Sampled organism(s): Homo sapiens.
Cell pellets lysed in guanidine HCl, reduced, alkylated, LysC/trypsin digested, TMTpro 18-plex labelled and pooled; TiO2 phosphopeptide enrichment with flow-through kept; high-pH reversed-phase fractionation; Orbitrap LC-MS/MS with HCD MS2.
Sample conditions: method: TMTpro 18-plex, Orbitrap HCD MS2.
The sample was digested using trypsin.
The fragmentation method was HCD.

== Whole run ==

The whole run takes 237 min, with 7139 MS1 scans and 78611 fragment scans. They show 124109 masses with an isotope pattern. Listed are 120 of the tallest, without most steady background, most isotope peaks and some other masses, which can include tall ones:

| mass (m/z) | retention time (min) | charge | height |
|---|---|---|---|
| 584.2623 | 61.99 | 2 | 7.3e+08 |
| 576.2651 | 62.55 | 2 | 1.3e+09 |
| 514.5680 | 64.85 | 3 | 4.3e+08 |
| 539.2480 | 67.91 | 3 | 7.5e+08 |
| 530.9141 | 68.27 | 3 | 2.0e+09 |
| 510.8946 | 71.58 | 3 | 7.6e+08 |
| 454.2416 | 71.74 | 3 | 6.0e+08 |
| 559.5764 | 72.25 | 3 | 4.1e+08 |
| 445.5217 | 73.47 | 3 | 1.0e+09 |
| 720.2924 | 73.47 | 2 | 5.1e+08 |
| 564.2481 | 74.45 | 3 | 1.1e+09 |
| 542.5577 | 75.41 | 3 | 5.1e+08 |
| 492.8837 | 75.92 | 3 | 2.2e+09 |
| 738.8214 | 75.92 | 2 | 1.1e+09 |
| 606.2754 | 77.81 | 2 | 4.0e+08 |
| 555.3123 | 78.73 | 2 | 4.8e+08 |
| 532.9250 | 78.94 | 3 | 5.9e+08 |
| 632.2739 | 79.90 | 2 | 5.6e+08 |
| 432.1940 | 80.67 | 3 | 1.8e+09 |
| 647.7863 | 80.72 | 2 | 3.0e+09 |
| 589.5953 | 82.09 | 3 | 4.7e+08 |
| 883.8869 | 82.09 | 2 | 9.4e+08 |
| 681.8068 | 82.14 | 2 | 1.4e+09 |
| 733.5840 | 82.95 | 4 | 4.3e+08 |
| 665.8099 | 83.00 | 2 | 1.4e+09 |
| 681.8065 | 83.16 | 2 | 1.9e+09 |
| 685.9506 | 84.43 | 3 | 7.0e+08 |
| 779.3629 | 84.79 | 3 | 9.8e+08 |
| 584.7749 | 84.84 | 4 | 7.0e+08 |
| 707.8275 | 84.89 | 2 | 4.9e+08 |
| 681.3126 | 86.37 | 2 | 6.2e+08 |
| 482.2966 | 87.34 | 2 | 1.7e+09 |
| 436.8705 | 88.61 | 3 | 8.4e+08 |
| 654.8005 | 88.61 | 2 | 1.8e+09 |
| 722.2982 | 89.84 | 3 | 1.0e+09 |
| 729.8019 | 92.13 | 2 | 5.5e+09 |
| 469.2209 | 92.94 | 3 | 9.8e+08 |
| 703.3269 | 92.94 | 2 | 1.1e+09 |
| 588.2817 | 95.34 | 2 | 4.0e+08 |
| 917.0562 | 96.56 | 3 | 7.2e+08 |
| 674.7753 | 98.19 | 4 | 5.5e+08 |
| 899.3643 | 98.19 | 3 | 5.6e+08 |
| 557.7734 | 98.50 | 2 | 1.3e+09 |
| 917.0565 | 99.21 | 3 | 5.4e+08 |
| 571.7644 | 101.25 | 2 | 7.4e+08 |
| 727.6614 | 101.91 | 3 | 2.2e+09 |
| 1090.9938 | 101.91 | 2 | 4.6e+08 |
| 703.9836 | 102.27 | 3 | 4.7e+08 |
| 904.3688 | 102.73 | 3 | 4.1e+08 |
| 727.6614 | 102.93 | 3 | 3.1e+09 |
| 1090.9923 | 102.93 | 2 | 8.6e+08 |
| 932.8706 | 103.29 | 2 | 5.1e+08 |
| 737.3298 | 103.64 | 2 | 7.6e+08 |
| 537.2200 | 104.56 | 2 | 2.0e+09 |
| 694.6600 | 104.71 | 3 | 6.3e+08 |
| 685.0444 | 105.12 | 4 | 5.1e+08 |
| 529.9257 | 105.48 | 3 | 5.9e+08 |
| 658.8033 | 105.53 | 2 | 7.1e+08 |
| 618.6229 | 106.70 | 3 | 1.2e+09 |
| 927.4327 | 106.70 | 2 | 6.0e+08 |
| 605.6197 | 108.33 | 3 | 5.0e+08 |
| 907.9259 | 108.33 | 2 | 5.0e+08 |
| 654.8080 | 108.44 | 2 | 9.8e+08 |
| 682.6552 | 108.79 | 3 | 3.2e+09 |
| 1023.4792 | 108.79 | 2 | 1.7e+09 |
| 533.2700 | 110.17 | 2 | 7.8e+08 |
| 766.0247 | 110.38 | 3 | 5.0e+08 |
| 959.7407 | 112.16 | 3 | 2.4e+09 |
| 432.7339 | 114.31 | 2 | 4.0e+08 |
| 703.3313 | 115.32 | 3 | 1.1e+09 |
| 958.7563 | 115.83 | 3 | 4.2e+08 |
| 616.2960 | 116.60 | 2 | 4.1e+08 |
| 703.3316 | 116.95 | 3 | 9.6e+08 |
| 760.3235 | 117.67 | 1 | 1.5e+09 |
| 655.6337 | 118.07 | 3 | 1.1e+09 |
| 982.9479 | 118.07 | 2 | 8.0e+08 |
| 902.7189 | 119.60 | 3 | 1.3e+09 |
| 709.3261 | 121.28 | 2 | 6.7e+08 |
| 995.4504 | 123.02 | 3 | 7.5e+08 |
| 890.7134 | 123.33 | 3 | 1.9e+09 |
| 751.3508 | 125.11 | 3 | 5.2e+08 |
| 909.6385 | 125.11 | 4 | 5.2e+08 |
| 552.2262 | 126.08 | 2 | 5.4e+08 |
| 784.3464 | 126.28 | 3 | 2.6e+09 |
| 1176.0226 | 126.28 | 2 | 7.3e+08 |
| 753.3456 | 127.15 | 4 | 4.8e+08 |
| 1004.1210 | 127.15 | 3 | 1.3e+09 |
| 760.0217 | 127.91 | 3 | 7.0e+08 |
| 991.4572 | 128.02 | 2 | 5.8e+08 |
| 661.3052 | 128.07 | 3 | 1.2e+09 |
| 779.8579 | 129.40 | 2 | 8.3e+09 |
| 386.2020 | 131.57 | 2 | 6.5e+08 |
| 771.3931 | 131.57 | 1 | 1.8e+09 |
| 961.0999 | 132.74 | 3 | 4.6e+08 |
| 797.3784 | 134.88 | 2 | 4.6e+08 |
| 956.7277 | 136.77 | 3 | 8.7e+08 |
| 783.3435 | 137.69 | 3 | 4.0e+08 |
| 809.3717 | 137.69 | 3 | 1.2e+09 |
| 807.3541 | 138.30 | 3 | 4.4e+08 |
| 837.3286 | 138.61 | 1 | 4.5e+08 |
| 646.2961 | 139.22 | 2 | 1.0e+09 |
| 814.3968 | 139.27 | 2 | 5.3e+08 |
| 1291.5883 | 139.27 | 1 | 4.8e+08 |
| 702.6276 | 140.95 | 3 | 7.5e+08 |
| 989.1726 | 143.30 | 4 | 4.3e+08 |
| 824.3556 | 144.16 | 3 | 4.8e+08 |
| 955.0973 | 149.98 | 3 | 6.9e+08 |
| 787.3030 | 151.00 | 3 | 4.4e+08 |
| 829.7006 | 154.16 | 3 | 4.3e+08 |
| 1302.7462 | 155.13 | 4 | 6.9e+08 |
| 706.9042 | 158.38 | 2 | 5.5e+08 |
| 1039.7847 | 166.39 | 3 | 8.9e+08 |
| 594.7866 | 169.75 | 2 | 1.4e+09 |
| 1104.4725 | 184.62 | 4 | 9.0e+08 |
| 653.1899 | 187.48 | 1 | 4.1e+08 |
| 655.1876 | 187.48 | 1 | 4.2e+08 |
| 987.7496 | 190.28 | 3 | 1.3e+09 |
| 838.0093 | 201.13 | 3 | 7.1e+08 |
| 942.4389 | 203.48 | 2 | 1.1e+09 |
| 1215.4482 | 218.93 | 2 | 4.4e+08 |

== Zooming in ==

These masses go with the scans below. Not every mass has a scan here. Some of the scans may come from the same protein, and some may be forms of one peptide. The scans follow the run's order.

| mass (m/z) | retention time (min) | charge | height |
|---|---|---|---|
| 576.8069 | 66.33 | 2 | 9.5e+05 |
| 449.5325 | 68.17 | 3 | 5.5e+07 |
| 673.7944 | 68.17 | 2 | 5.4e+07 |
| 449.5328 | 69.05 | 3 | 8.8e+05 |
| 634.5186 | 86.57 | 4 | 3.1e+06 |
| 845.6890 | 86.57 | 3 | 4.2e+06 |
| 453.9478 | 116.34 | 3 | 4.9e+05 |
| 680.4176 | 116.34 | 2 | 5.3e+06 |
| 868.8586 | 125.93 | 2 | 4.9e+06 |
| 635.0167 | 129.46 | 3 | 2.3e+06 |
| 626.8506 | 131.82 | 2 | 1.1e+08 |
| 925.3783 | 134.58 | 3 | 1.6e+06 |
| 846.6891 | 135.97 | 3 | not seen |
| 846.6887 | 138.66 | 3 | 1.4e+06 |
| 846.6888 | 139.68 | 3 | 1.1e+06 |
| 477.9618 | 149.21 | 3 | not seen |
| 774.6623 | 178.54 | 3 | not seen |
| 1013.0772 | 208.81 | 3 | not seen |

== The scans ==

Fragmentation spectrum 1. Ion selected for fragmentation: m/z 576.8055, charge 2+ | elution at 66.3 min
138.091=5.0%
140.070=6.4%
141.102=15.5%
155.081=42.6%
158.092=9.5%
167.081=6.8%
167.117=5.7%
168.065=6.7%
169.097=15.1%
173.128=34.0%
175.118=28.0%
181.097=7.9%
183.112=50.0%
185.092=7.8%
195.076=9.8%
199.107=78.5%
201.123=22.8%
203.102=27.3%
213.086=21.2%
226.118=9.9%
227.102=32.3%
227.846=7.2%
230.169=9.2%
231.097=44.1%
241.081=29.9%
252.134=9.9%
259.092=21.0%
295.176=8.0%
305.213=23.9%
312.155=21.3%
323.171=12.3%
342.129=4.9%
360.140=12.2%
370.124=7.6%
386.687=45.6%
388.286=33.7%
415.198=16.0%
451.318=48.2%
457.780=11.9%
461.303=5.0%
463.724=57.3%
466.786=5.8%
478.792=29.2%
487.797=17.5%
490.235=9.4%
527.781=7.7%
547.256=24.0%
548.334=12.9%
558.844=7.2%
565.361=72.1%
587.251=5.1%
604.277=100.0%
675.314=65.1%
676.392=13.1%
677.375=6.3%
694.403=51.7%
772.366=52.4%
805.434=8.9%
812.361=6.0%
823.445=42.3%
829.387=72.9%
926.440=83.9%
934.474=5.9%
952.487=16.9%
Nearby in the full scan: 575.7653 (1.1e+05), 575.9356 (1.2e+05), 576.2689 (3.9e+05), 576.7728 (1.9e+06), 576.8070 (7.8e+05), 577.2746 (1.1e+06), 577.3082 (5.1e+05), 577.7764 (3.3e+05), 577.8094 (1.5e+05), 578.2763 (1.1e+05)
Assignment: VTEEENK[+304.2071] - confident
Ion assignments:
- 451.318: y1 +K[+304.2071]
- 565.361: y2 +N
- 694.403: y3 +E
- 823.445: y4 +E
- 952.487: y5 +E
- 201.123: b2 +VT
- 548.334: y2-NH3
- 676.392: y3-H2O
- 677.375: y3-NH3
- 805.434: y4-H2O
- 934.474: y5-H2O
- 183.112: b2-H2O
- 312.155: b3-H2O
- 173.128: a2
- 342.129: int(TEE-H2O)
- 360.140: int(TEE)
- 305.213: tag ion

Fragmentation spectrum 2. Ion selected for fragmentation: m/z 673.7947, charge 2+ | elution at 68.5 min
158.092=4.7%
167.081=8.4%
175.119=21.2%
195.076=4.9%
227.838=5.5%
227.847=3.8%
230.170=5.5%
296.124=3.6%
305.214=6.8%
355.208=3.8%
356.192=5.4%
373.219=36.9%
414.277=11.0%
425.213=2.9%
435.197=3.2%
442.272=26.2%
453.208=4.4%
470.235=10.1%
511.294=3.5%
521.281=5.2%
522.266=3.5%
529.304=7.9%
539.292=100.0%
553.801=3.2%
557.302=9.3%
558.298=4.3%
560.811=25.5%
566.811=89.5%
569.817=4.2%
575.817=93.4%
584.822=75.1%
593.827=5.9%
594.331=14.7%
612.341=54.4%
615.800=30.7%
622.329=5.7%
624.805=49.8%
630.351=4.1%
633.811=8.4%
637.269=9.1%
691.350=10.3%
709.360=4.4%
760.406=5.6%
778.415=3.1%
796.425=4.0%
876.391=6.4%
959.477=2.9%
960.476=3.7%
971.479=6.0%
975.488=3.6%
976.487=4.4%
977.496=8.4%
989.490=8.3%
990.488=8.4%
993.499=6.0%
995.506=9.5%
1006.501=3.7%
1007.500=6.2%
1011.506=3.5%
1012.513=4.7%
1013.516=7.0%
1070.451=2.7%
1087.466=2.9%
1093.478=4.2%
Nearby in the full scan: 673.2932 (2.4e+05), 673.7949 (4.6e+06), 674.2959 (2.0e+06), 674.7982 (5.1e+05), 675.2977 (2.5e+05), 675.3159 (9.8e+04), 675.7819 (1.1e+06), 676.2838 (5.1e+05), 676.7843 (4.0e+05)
Assignment: [+304.2071]-HST[+79.9663]PS[+79.9663]PTR - fairly confident
Ion assignments:
- 175.119: y1 +R
- 373.219: y3 +PT
- 637.269: y5 +PS[+79.9663]
- 442.272: b1 +[+304.2071]-H
- 529.304: b2 +S
- 158.092: y1-NH3
- 355.208: y3-H2O
- 356.192: y3-NH3
- 539.292: y5-H3PO4
- 511.294: b2-H2O
- 612.341: b3-H3PO4
- 876.391: b5-H3PO4
- 414.277: a1
- 624.805: precursor-H3PO4++
- 305.214: tag ion

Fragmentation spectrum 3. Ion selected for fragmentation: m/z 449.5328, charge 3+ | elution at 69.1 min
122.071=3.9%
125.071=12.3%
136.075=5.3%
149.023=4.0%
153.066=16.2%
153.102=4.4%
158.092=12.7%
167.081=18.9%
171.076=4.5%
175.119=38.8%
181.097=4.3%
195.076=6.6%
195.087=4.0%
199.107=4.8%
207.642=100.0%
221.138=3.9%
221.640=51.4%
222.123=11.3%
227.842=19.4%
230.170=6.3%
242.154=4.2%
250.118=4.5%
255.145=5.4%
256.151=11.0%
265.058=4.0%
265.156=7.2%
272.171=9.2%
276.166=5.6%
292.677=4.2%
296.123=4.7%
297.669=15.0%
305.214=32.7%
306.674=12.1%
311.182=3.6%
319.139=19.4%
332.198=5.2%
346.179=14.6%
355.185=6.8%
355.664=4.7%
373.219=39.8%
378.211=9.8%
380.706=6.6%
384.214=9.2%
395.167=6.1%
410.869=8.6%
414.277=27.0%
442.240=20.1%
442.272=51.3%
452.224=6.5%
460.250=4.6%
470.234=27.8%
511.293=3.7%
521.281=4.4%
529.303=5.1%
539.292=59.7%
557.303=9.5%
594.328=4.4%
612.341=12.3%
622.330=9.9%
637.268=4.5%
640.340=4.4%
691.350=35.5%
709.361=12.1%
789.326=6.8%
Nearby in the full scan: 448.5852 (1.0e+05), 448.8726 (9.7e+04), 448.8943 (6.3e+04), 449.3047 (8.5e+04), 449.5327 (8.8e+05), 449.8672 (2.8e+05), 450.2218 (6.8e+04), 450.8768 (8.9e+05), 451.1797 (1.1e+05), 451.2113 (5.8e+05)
Same neutral mass as scan 2, in a different charge state. The peaks in common include that scan's b1, b2, y1, y3 and y5.
Assignment: [+304.2071]-HST[+79.9663]PS[+79.9663]PTR - leaning; else [+304.2071]-HS[+79.9663]TPS[+79.9663]PTR - doubtful
The fragments leave the site open.
Ion assignments for the leading candidate:
- 175.119: y1 +R
- 276.166: y2 +T
- 373.219: y3 +P
- 637.268: y5 +PS[+79.9663]
- 319.139: y5++
- 442.272: b1 +[+304.2071]-H
- 221.640: b1++
- 529.303: b2 +S
- 265.156: b2++
- 355.664: b3++ +T[+79.9663]
- 158.092: y1-NH3
- 442.240: y4-H3PO4
- 539.292: y5-H3PO4
- 511.293: b2-H2O
- 256.151: b2-H2O++
- 612.341: b3-H3PO4
- 306.674: b3-H3PO4++
- 414.277: a1
- 181.097: int(PT-H2O)
- 199.107: int(PT)
- 265.058: int(PS[+79.9663])
- 305.214: tag ion

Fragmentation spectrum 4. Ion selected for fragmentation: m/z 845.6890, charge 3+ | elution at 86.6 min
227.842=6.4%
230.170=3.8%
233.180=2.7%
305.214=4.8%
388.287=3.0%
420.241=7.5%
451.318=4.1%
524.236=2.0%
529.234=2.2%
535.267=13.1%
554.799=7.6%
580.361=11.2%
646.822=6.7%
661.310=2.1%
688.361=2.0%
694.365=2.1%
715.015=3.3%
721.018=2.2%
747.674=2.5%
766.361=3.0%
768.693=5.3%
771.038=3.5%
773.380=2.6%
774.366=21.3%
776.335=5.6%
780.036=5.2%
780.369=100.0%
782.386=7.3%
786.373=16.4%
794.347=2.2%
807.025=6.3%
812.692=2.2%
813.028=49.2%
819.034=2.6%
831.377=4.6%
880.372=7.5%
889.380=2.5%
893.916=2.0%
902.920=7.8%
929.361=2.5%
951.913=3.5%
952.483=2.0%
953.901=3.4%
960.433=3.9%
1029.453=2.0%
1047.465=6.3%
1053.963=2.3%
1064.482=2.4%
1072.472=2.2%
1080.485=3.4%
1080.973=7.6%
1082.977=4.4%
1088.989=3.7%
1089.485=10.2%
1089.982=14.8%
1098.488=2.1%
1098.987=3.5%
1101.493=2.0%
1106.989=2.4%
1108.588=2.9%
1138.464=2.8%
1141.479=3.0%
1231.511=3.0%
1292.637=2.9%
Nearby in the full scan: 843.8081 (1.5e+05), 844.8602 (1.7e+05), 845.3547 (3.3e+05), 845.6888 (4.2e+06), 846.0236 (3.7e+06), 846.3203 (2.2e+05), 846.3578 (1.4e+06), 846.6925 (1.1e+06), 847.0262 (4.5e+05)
Assignment: [+304.2071]-DDGS[+79.9663]DRDS[+79.9663]DREQDEK[+304.2071] - confident
Ion assignments:
- 451.318: y1 +K[+304.2071]
- 580.361: y2 +E
- 952.483: y5 +EQD
- 1108.588: y6 +R
- 554.799: y6++
- 831.377: y10++
- 420.241: b1 +[+304.2071]-D
- 535.267: b2 +D
- 1292.637: y8-H3PO4
- 646.822: y8-H3PO4++
- 782.386: y10-H3PO4++
- 880.372: y11-NH3++
- 951.913: y13-H3PO4++
- 661.310: b4-H3PO4
- 776.335: b5-H3PO4
- 1047.465: b7-H3PO4
- 524.236: b7-H3PO4++
- 929.361: b13-H3PO4++
- 813.028: precursor-H3PO4+++
- 529.234: int(DREQ)
- 305.214: tag ion

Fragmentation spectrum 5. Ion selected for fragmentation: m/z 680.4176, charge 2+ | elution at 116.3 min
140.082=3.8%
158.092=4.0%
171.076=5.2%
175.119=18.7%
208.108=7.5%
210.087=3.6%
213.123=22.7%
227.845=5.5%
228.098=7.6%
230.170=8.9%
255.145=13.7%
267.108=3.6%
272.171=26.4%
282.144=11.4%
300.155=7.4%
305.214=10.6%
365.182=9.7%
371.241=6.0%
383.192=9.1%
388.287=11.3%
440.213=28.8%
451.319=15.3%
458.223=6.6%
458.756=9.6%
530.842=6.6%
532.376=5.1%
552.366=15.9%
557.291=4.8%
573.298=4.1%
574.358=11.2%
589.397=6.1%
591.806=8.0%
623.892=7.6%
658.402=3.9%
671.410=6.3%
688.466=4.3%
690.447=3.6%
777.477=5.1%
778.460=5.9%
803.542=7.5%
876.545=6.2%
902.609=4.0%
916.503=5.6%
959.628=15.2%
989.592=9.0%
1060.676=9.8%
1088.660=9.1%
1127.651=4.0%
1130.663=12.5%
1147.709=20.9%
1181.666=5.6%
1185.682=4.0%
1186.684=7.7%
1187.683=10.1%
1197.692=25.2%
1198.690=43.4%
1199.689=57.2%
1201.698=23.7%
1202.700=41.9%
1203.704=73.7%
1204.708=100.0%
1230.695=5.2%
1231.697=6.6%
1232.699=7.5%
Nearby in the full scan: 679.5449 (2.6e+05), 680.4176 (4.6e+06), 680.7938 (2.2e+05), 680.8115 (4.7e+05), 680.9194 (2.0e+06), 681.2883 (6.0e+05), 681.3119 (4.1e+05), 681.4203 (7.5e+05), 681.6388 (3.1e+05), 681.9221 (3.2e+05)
Assignment: [+42.0106]-AVSTGVK[+304.2071]VPR - confident
Ion assignments:
- 175.119: y1 +R
- 272.171: y2 +P
- 371.241: y3 +V
- 803.542: y4 +K[+304.2071]
- 902.609: y5 +V
- 959.628: y6 +G
- 1060.676: y7 +T
- 530.842: y7++
- 1147.709: y8 +S
- 574.358: y8++
- 623.892: y9++ +V
- 213.123: b2 +[+42.0106]-AV
- 300.155: b3 +S
- 458.223: b5 +TG
- 557.291: b6 +V
- 989.592: b7 +K[+304.2071]
- 1088.660: b8 +V
- 158.092: y1-NH3
- 255.145: y2-NH3
- 282.144: b3-H2O
- 383.192: b4-H2O
- 440.213: b5-H2O
- 671.410: precursor-H2O++
- 589.397: int(GVK[+304.2071])
- 688.466: int(GVK[+304.2071]V)
- 690.447: int(TGVK[+304.2071])
- 305.214: tag ion

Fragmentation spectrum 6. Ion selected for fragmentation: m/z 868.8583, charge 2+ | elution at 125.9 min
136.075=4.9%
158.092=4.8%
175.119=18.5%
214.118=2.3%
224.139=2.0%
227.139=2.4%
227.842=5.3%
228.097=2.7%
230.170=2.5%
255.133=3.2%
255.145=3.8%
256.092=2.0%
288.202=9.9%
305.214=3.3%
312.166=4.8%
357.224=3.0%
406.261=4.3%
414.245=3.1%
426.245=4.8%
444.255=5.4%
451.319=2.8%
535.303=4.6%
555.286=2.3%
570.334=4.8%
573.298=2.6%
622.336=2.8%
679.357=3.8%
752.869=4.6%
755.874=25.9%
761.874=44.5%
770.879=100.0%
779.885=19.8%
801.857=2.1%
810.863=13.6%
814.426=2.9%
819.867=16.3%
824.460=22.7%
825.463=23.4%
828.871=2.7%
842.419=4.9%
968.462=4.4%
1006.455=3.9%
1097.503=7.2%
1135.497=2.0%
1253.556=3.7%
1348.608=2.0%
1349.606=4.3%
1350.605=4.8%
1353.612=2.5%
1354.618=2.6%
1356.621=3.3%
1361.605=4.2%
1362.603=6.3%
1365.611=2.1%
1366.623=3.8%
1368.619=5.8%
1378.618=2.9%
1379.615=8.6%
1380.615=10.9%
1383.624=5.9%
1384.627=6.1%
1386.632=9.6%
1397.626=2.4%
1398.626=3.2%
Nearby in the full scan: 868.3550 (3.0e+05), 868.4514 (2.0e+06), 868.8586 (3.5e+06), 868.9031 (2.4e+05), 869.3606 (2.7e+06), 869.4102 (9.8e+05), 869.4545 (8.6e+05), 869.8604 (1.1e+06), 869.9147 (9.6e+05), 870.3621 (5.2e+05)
Assignment: [+304.2071]-TESGYGS[+79.9663]ESS[+79.9663]LR - fairly confident; else [+304.2071]-TESGYGS[+79.9663]ES[+79.9663]SLR - doubtful
The fragments leave the site open.
Ion assignments for the leading candidate:
- 175.119: y1 +R
- 288.202: y2 +L
- 406.261: b1 +[+304.2071]-T
- 535.303: b2 +E
- 622.336: b3 +S
- 679.357: b4 +G
- 842.419: b5 +Y
- 158.092: y1-NH3
- 357.224: y3-H3PO4
- 444.255: y4-H3PO4
- 573.298: y5-H3PO4
- 968.462: b7-H3PO4
- 1097.503: b8-H3PO4
- 814.426: a5
- 819.867: precursor-H3PO4++
- 136.075: Y immonium
- 305.214: tag ion

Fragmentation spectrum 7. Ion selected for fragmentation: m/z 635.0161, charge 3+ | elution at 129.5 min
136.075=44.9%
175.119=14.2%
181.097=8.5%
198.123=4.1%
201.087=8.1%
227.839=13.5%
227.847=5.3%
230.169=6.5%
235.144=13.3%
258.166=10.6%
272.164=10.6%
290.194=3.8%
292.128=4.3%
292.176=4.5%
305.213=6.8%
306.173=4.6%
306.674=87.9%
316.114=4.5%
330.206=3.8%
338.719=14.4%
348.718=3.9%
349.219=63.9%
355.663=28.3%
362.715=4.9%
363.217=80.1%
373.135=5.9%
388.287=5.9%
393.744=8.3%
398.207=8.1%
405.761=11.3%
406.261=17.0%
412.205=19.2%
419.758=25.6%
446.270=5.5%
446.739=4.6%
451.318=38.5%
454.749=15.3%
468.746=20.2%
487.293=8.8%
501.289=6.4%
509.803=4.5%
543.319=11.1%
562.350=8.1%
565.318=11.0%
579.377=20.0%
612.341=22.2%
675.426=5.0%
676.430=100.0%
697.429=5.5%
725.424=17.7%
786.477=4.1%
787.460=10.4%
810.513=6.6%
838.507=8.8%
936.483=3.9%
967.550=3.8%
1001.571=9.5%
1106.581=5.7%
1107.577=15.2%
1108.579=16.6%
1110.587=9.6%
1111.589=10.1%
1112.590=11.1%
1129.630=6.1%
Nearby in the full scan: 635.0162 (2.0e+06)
Assignment: [+304.2071]-THS[+79.9663]LLYQPQK[+304.2071] - confident
Ion assignments:
- 451.318: y1 +K[+304.2071]
- 579.377: y2 +Q
- 290.194: y2++
- 676.430: y3 +P
- 338.719: y3++
- 967.550: y5 +YQ
- 406.261: b1 +[+304.2071]-T
- 543.319: b2 +H
- 272.164: b2++
- 355.663: b3++ +S[+79.9663]
- 412.205: b4++ +L
- 936.483: b5 +L
- 468.746: b5++
- 562.350: y2-NH3
- 330.206: y3-NH3++
- 786.477: y4-H2O
- 787.460: y4-NH3
- 612.341: b3-H3PO4
- 306.674: b3-H3PO4++
- 725.424: b4-H3PO4
- 363.217: b4-H3PO4++
- 838.507: b5-H3PO4
- 419.758: b5-H3PO4++
- 1001.571: b6-H3PO4
- 501.289: b6-H3PO4++
- 1129.630: b7-H3PO4
- 565.318: b7-H3PO4++
- 292.128: int(YQ)
- 136.075: Y immonium
- 305.213: tag ion

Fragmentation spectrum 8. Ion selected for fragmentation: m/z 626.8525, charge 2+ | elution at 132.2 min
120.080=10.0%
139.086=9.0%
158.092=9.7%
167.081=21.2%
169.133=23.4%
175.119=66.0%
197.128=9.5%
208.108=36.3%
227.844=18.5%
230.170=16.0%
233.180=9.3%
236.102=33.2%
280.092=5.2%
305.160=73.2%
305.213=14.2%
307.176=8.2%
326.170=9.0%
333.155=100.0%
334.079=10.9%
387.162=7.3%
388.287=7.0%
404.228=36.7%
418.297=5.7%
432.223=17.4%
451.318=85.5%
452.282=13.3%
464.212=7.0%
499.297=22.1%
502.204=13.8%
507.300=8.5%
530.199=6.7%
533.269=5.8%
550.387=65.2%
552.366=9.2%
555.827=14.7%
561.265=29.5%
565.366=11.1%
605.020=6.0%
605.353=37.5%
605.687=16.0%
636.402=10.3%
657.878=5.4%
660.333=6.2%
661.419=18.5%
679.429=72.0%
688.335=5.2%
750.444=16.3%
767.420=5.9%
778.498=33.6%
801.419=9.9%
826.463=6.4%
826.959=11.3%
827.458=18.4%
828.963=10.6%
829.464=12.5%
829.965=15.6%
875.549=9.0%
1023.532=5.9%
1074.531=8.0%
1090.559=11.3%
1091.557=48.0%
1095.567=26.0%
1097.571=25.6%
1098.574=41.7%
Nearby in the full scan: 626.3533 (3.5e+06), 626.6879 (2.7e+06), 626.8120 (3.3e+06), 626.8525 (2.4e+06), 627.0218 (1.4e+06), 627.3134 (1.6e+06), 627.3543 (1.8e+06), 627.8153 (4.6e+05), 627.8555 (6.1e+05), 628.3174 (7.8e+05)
Assignment: [+304.2071]-FLANVNDR - fairly confident
Ion assignments:
- 175.119: y1 +R
- 688.335: y6
- 801.419: y7 +L
- 452.282: b1 +[+304.2071]-F
- 565.366: b2 +L
- 636.402: b3 +A
- 750.444: b4 +N
- 158.092: y1-NH3
- 387.162: y3-NH3
- 120.080: F immonium
- 305.213: tag ion

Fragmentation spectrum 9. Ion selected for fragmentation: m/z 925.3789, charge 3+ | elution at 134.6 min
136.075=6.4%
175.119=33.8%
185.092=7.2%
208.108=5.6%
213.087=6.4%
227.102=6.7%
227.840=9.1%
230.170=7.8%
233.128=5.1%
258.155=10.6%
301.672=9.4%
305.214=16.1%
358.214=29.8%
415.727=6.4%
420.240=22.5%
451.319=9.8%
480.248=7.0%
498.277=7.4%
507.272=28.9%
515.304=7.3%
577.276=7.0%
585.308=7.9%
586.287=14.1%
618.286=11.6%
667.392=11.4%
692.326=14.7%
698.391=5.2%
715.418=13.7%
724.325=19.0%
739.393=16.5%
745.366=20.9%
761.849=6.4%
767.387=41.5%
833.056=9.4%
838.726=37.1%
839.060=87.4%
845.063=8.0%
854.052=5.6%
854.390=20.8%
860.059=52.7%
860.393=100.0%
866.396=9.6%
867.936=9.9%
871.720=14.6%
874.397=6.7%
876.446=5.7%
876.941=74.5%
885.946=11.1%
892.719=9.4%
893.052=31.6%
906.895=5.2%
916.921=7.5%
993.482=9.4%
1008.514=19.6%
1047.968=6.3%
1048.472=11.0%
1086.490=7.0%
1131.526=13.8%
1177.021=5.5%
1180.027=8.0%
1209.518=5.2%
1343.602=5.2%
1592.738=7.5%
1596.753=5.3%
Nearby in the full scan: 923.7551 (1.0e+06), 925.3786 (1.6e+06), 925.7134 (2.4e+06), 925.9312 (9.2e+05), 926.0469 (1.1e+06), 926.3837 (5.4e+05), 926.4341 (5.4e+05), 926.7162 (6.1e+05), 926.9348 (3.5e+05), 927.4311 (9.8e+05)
Assignment: [+304.2071]-DSPYPES[+79.9663]S[+79.9663]PDM[+15.9949]EEDLSPSRR - confident
Ion assignments:
- 175.119: y1 +R
- 515.304: y4 +PSR
- 258.155: y4++
- 301.672: y5++ +S
- 715.418: y6 +L
- 358.214: y6++
- 415.727: y7++ +D
- 480.248: y8++ +E
- 618.286: y10++ +M[+15.9949]E
- 724.325: y12++ +PD
- 420.240: b1 +[+304.2071]-D
- 507.272: b2 +S
- 767.387: b4 +PY
- 993.482: b6 +PE
- 498.277: y4-NH3
- 585.308: y5-NH3
- 698.391: y6-NH3
- 586.287: y10-CH4SO++
- 692.326: y12-CH4SO++
- 739.393: a4
- 892.719: precursor-H3PO4+++
- 136.075: Y immonium
- 305.214: tag ion

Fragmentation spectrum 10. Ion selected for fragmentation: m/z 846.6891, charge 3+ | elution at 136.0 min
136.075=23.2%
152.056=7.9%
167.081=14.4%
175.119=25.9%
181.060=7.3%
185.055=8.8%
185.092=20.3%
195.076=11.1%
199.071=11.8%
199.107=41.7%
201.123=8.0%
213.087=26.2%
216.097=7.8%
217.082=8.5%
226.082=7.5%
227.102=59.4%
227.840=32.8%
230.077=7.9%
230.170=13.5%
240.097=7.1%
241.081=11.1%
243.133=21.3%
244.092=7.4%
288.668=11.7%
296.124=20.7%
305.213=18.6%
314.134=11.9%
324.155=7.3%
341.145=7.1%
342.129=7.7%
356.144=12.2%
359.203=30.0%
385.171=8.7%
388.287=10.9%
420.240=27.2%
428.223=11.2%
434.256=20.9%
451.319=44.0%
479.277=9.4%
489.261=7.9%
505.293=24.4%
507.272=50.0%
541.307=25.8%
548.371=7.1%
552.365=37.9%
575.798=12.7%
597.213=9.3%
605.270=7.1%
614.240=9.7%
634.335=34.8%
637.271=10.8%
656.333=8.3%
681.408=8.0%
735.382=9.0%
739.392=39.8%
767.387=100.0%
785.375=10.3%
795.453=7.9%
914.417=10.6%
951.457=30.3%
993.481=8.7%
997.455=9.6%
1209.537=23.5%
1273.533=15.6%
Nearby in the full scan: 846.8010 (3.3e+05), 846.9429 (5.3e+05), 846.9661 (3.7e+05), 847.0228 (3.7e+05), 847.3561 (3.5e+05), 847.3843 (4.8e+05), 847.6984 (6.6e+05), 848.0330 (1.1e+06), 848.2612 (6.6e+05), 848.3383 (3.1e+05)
Relative to scan 9, the neutral mass is about 236.07 Da lighter. Shared peaks include that scan's b1, b2, b4, b6 and y1.
Assignment: [+304.2071]-DSPYPESSPDM[+15.9949]EEDLS[+79.9663]PSR - confident
Ion assignments:
- 175.119: y1 +R
- 359.203: y3 +PS
- 420.240: b1 +[+304.2071]-D
- 507.272: b2 +S
- 767.387: b4 +PY
- 993.481: b6 +PE
- 428.223: y4-H3PO4
- 541.307: y5-H3PO4
- 656.333: y6-H3PO4
- 785.375: y7-H3PO4
- 914.417: y8-H3PO4
- 1273.533: y11-H3PO4
- 637.271: y11-H3PO4++
- 489.261: b2-H2O
- 479.277: a2
- 739.392: a4
- 296.124: int(PES-H2O)
- 314.134: int(PES)
- 136.075: Y immonium
- 305.213: tag ion

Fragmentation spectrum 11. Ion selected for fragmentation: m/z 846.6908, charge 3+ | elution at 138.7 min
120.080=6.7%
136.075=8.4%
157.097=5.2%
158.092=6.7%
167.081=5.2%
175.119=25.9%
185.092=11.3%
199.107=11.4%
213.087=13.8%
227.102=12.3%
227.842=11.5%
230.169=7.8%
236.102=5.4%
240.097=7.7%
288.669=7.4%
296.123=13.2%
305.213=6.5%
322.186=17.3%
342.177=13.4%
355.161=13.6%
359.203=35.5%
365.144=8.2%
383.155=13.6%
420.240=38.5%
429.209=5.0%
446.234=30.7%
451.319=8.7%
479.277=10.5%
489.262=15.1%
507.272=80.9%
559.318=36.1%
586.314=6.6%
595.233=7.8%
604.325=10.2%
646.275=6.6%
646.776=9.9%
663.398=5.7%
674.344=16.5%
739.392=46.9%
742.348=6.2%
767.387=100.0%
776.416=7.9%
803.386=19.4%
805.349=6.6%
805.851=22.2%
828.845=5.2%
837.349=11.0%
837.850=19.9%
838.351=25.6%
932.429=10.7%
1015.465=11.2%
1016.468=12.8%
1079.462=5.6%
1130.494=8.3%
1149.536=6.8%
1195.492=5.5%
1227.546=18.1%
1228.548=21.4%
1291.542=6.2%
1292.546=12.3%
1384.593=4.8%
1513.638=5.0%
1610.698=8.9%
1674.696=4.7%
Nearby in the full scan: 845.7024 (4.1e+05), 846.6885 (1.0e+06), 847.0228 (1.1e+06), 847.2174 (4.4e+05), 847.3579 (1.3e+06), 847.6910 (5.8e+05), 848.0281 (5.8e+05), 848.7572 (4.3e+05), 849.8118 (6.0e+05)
The same precursor as scan 10, but 3 min later. A modification may sit on another residue here, which would move the fragments between the two sites. Shared peaks include scan 10's b1, b2, b4, y1 and y3.
Assignment: [+304.2071]-DSPYPESS[+79.9663]PDM[+15.9949]EEDLSPSR - leaning; else [+304.2071]-DSPYPES[+79.9663]SPDM[+15.9949]EEDLSPSR - doubtful
The fragments leave the site open.
Ion assignments for the leading candidate:
- 175.119: y1 +R
- 359.203: y3 +PS
- 446.234: y4 +S
- 559.318: y5 +L
- 674.344: y6 +D
- 803.386: y7 +E
- 932.429: y8 +E
- 1079.462: y9 +M[+15.9949]
- 1291.542: y11 +PD
- 646.275: y11++
- 420.240: b1 +[+304.2071]-D
- 507.272: b2 +S
- 604.325: b3 +P
- 767.387: b4 +Y
- 158.092: y1-NH3
- 342.177: y3-NH3
- 429.209: y4-NH3
- 1015.465: y9-CH4SO
- 1130.494: y10-CH4SO
- 1227.546: y11-CH4SO
- 837.349: y15-H3PO4++
- 489.262: b2-H2O
- 586.314: b3-H2O
- 1149.536: b8-H3PO4
- 479.277: a2
- 739.392: a4
- 157.097: int(SP-CO)
- 167.081: int(SP-H2O)
- 185.092: int(SP)
- 199.107: int(PE-CO)
- 213.087: int(PD)
- 227.102: int(PE)
- 136.075: Y immonium
- 305.213: tag ion
- 646.776: y11++ 13C
- 837.850: y15-H3PO4++ 13C
- 838.351: y15-H3PO4++ 13C2
- 1016.468: y9-CH4SO 13C
- 1228.548: y11-CH4SO 13C

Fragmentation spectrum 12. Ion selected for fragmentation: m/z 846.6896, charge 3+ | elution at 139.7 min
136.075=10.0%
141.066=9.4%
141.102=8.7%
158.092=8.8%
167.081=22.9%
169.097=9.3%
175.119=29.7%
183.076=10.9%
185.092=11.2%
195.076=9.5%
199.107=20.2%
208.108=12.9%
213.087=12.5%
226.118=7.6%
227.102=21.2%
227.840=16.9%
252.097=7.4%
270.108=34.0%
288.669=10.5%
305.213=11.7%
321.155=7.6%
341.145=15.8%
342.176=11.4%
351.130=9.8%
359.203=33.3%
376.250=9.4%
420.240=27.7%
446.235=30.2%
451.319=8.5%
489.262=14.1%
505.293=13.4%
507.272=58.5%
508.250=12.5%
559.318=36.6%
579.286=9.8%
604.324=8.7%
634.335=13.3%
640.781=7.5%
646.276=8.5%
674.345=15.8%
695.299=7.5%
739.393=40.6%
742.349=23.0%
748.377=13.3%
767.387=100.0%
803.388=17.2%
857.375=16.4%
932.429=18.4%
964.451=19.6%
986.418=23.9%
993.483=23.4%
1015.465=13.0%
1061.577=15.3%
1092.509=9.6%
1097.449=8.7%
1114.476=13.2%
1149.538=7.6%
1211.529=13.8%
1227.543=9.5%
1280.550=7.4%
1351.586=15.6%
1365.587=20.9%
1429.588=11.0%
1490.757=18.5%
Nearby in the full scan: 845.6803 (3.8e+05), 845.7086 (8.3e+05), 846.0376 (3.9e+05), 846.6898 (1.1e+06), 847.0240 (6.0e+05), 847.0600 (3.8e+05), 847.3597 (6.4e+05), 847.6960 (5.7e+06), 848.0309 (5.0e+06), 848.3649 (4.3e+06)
The same precursor as scan 10, but 4 min later. A modification may sit on another residue here, which would move the fragments between the two sites. Shared peaks include that scan's b1, b2, b4, b6, y1 and y3.
Assignment: [+304.2071]-DSPYPESS[+79.9663]PDM[+15.9949]EEDLSPSR - leaning; else [+304.2071]-DSPYPES[+79.9663]SPDM[+15.9949]EEDLSPSR - doubtful
The fragments leave the site open.
Ion assignments for the leading candidate:
- 175.119: y1 +R
- 359.203: y3 +PS
- 446.235: y4 +S
- 559.318: y5 +L
- 674.345: y6 +D
- 803.388: y7 +E
- 932.429: y8 +E
- 646.276: y11++ +PDM[+15.9949]
- 420.240: b1 +[+304.2071]-D
- 507.272: b2 +S
- 604.324: b3 +P
- 767.387: b4 +Y
- 993.483: b6 +PE
- 158.092: y1-NH3
- 342.176: y3-NH3
- 1015.465: y9-CH4SO
- 1227.543: y11-CH4SO
- 489.262: b2-H2O
- 1149.538: b8-H3PO4
- 739.393: a4
- 167.081: int(SP-H2O)
- 185.092: int(SP)
- 199.107: int(PE-CO)
- 213.087: int(PD)
- 227.102: int(PE)
- 136.075: Y immonium
- 305.213: tag ion

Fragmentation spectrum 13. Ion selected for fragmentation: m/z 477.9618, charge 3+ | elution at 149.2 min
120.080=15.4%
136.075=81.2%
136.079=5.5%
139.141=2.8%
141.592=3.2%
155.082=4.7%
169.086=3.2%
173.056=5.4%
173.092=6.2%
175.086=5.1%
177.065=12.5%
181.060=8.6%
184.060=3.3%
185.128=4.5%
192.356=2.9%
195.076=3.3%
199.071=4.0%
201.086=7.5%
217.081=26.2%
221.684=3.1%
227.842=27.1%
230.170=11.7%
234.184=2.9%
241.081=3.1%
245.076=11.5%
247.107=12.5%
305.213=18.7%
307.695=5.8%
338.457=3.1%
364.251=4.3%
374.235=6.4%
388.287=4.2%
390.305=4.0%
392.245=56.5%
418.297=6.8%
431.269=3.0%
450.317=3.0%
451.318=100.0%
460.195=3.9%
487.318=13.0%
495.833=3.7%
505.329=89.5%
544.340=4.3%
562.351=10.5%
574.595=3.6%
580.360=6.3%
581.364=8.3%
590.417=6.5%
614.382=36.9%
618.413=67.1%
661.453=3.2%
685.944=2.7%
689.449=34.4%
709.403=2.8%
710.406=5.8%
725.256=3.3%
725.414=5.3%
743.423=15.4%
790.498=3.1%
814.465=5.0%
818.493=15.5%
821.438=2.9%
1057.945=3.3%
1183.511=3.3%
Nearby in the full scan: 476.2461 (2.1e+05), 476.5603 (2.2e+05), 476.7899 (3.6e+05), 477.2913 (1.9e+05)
Assignment: [+304.2071]-SILAEYK[+304.2071] - confident
Ion assignments:
- 451.318: y1 +K[+304.2071]
- 614.382: y2 +Y
- 307.695: y2++
- 743.423: y3 +E
- 814.465: y4 +A
- 392.245: b1 +[+304.2071]-S
- 505.329: b2 +I
- 618.413: b3 +L
- 689.449: b4 +A
- 818.493: b5 +E
- 725.414: y3-H2O
- 487.318: b2-H2O
- 364.251: a1
- 590.417: a3
- 661.453: a4
- 790.498: a5
- 173.092: int(AE-CO)
- 185.128: int(LA)
- 201.086: int(AE)
- 136.075: Y immonium
- 305.213: tag ion

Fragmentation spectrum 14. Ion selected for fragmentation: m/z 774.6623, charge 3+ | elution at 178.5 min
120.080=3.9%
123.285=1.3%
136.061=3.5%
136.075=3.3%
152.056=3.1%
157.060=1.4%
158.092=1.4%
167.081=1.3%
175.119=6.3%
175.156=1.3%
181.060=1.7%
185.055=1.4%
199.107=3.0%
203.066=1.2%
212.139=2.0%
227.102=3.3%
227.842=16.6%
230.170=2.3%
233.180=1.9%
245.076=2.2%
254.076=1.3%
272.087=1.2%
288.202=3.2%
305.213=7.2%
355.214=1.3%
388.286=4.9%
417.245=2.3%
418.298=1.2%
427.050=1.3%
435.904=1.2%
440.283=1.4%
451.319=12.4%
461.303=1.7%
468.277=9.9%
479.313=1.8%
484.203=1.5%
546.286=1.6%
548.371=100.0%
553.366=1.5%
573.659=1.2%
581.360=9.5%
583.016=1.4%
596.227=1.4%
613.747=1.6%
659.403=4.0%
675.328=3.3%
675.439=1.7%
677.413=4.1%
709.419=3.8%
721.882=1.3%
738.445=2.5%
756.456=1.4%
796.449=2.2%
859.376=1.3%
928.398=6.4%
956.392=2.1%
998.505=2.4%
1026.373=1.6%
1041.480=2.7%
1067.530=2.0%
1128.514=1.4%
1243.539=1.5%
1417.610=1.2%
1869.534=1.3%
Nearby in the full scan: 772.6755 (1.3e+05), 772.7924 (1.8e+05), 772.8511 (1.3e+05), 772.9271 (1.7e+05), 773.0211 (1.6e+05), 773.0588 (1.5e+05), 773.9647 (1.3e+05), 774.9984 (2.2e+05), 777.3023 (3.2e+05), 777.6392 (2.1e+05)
Assignment: [+304.2071]-YIQSSDSIS[+79.9663]S[+79.9663]DEEELR - leaning; else [+304.2071]-YIQSSDS[+79.9663]ISS[+79.9663]DEEELR - doubtful; else [+304.2071]-YIQSSDS[+79.9663]IS[+79.9663]SDEEELR - doubtful
The fragments leave the site open.
Ion assignments for the leading candidate:
- 175.119: y1 +R
- 288.202: y2 +L
- 417.245: y3 +E
- 546.286: y4 +E
- 675.328: y5 +E
- 468.277: b1 +[+304.2071]-Y
- 581.360: b2 +I
- 709.419: b3 +Q
- 796.449: b4 +S
- 998.505: b6 +SD
- 158.092: y1-NH3
- 859.376: y7-H3PO4
- 1026.373: y8-H3PO4
- 613.747: y10-H3PO4++
- 1067.530: b7-H2O
- 440.283: a1
- 553.366: a2
- 136.075: Y immonium
- 305.213: tag ion

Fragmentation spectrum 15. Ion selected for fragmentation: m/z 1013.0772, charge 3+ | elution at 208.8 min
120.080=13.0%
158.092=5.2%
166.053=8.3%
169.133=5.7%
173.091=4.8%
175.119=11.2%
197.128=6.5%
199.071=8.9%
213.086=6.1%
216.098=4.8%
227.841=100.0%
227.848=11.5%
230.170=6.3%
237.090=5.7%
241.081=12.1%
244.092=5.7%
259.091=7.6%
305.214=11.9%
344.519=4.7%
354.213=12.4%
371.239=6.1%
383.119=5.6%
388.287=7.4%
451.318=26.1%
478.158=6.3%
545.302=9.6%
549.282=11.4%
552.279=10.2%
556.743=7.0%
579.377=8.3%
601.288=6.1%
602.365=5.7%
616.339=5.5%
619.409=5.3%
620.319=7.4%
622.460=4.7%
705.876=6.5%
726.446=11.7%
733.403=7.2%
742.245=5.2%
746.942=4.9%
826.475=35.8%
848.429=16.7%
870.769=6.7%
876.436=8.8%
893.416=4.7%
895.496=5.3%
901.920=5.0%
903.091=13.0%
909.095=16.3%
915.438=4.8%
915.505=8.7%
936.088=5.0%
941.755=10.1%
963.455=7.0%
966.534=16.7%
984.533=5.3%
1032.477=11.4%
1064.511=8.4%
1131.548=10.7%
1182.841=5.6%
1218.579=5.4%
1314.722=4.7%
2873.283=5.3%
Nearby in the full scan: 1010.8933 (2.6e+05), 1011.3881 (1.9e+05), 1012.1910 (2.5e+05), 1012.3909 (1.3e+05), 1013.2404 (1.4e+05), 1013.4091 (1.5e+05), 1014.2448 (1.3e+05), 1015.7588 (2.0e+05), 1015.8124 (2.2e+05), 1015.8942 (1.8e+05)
Assignment: [+304.2071]-EDALDDS[+79.9663]VSSS[+79.9663]S[+79.9663]VHAS[+79.9663]PLASSPVR - doubtful; else [+304.2071]-EDALDDS[+79.9663]VSS[+79.9663]SS[+79.9663]VHAS[+79.9663]PLASSPVR - doubtful; else [+304.2071]-EDALDDS[+79.9663]VSS[+79.9663]S[+79.9663]SVHAS[+79.9663]PLASSPVR - doubtful; else [+304.2071]-EDALDDSVS[+79.9663]S[+79.9663]SS[+79.9663]VHAS[+79.9663]PLASSPVR - doubtful
The fragments leave the site open.
Ion assignments for the leading candidate:
- 175.119: y1 +R
- 371.239: y3 +PV
- 545.302: y5 +SS
- 616.339: y6 +A
- 826.475: y8 +PL
- 1064.511: y10 +AS[+79.9663]
- 601.288: y11++ +H
- 549.282: b2 +[+304.2071]-ED
- 620.319: b3 +A
- 733.403: b4 +L
- 848.429: b5 +D
- 963.455: b6 +D
- 158.092: y1-NH3
- 354.213: y3-NH3
- 895.496: y9-H3PO4
- 966.534: y10-H3PO4
- 1032.477: b7-H3PO4
- 1131.548: b8-H3PO4
- 1218.579: b9-H3PO4
- 305.214: tag ion

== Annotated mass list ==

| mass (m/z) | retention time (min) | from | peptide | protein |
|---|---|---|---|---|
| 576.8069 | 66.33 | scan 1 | VTEEENK[+304.2071] | RANBP2 (or a close relative) |
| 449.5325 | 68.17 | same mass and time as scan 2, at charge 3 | [+304.2071]-HST[+79.9663]PS[+79.9663]PTR | RANBP2 |
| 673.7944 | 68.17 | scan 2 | [+304.2071]-HST[+79.9663]PS[+79.9663]PTR | RANBP2 |
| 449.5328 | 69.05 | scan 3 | [+304.2071]-HST[+79.9663]PS[+79.9663]PTR (site uncertain) | RANBP2 |
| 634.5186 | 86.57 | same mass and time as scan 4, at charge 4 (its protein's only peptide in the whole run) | [+304.2071]-DDGS[+79.9663]DRDS[+79.9663]DREQDEK[+304.2071] | SEC63 (rests on one peptide) |
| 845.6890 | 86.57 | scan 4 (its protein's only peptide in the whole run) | [+304.2071]-DDGS[+79.9663]DRDS[+79.9663]DREQDEK[+304.2071] | SEC63 (rests on one peptide) |
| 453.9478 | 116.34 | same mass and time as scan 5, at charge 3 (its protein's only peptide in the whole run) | [+42.0106]-AVSTGVK[+304.2071]VPR | UBE2V2 (rests on one peptide) |
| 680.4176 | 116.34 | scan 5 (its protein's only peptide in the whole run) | [+42.0106]-AVSTGVK[+304.2071]VPR | UBE2V2 (rests on one peptide) |
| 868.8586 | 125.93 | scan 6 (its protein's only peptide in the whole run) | [+304.2071]-TESGYGS[+79.9663]ESS[+79.9663]LR (site uncertain) | CERT1 (rests on one peptide) |
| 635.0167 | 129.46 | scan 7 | [+304.2071]-THS[+79.9663]LLYQPQK[+304.2071] | ADGRL2 |
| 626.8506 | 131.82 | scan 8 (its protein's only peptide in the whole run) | [+304.2071]-FLANVNDR | SLC7A1 (rests on one peptide) |
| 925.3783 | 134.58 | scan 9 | [+304.2071]-DSPYPES[+79.9663]S[+79.9663]PDM[+15.9949]EEDLSPSRR | ADGRL2 |
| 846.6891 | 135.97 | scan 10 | [+304.2071]-DSPYPESSPDM[+15.9949]EEDLS[+79.9663]PSR | ADGRL2 |
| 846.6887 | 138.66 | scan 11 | [+304.2071]-DSPYPESS[+79.9663]PDM[+15.9949]EEDLSPSR (site uncertain) | ADGRL2 |
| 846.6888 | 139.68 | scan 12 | [+304.2071]-DSPYPESS[+79.9663]PDM[+15.9949]EEDLSPSR (site uncertain) | ADGRL2 |
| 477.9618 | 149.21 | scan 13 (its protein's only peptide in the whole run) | [+304.2071]-SILAEYK[+304.2071] | DRG1 (rests on one peptide) |
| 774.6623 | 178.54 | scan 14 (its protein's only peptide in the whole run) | [+304.2071]-YIQSSDSIS[+79.9663]S[+79.9663]DEEELR (site uncertain) | RUNDC3B (rests on one peptide) |
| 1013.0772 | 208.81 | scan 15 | [+304.2071]-EDALDDS[+79.9663]VSSS[+79.9663]S[+79.9663]VHAS[+79.9663]PLASSPVR (only a guess) | RANBP2 (or a close relative), if the peptide is right |

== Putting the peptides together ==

- Scans 1, 2 and 3: 2 peptides of E3 SUMO-protein ligase RanBP2 (RANBP2, P49792). These scans cover residues 777-784 and 2191-2197 of its 3224 residues. 1 of the peptides could also come from a close relative. Scan 15 may belong here too.
- Scans 7, 9, 10, 11 and 12: 3 peptides of Adhesion G protein-coupled receptor L2 (ADGRL2, O95490). These scans cover residues 1332-1341 and 1380-1399 of its 1459 residues.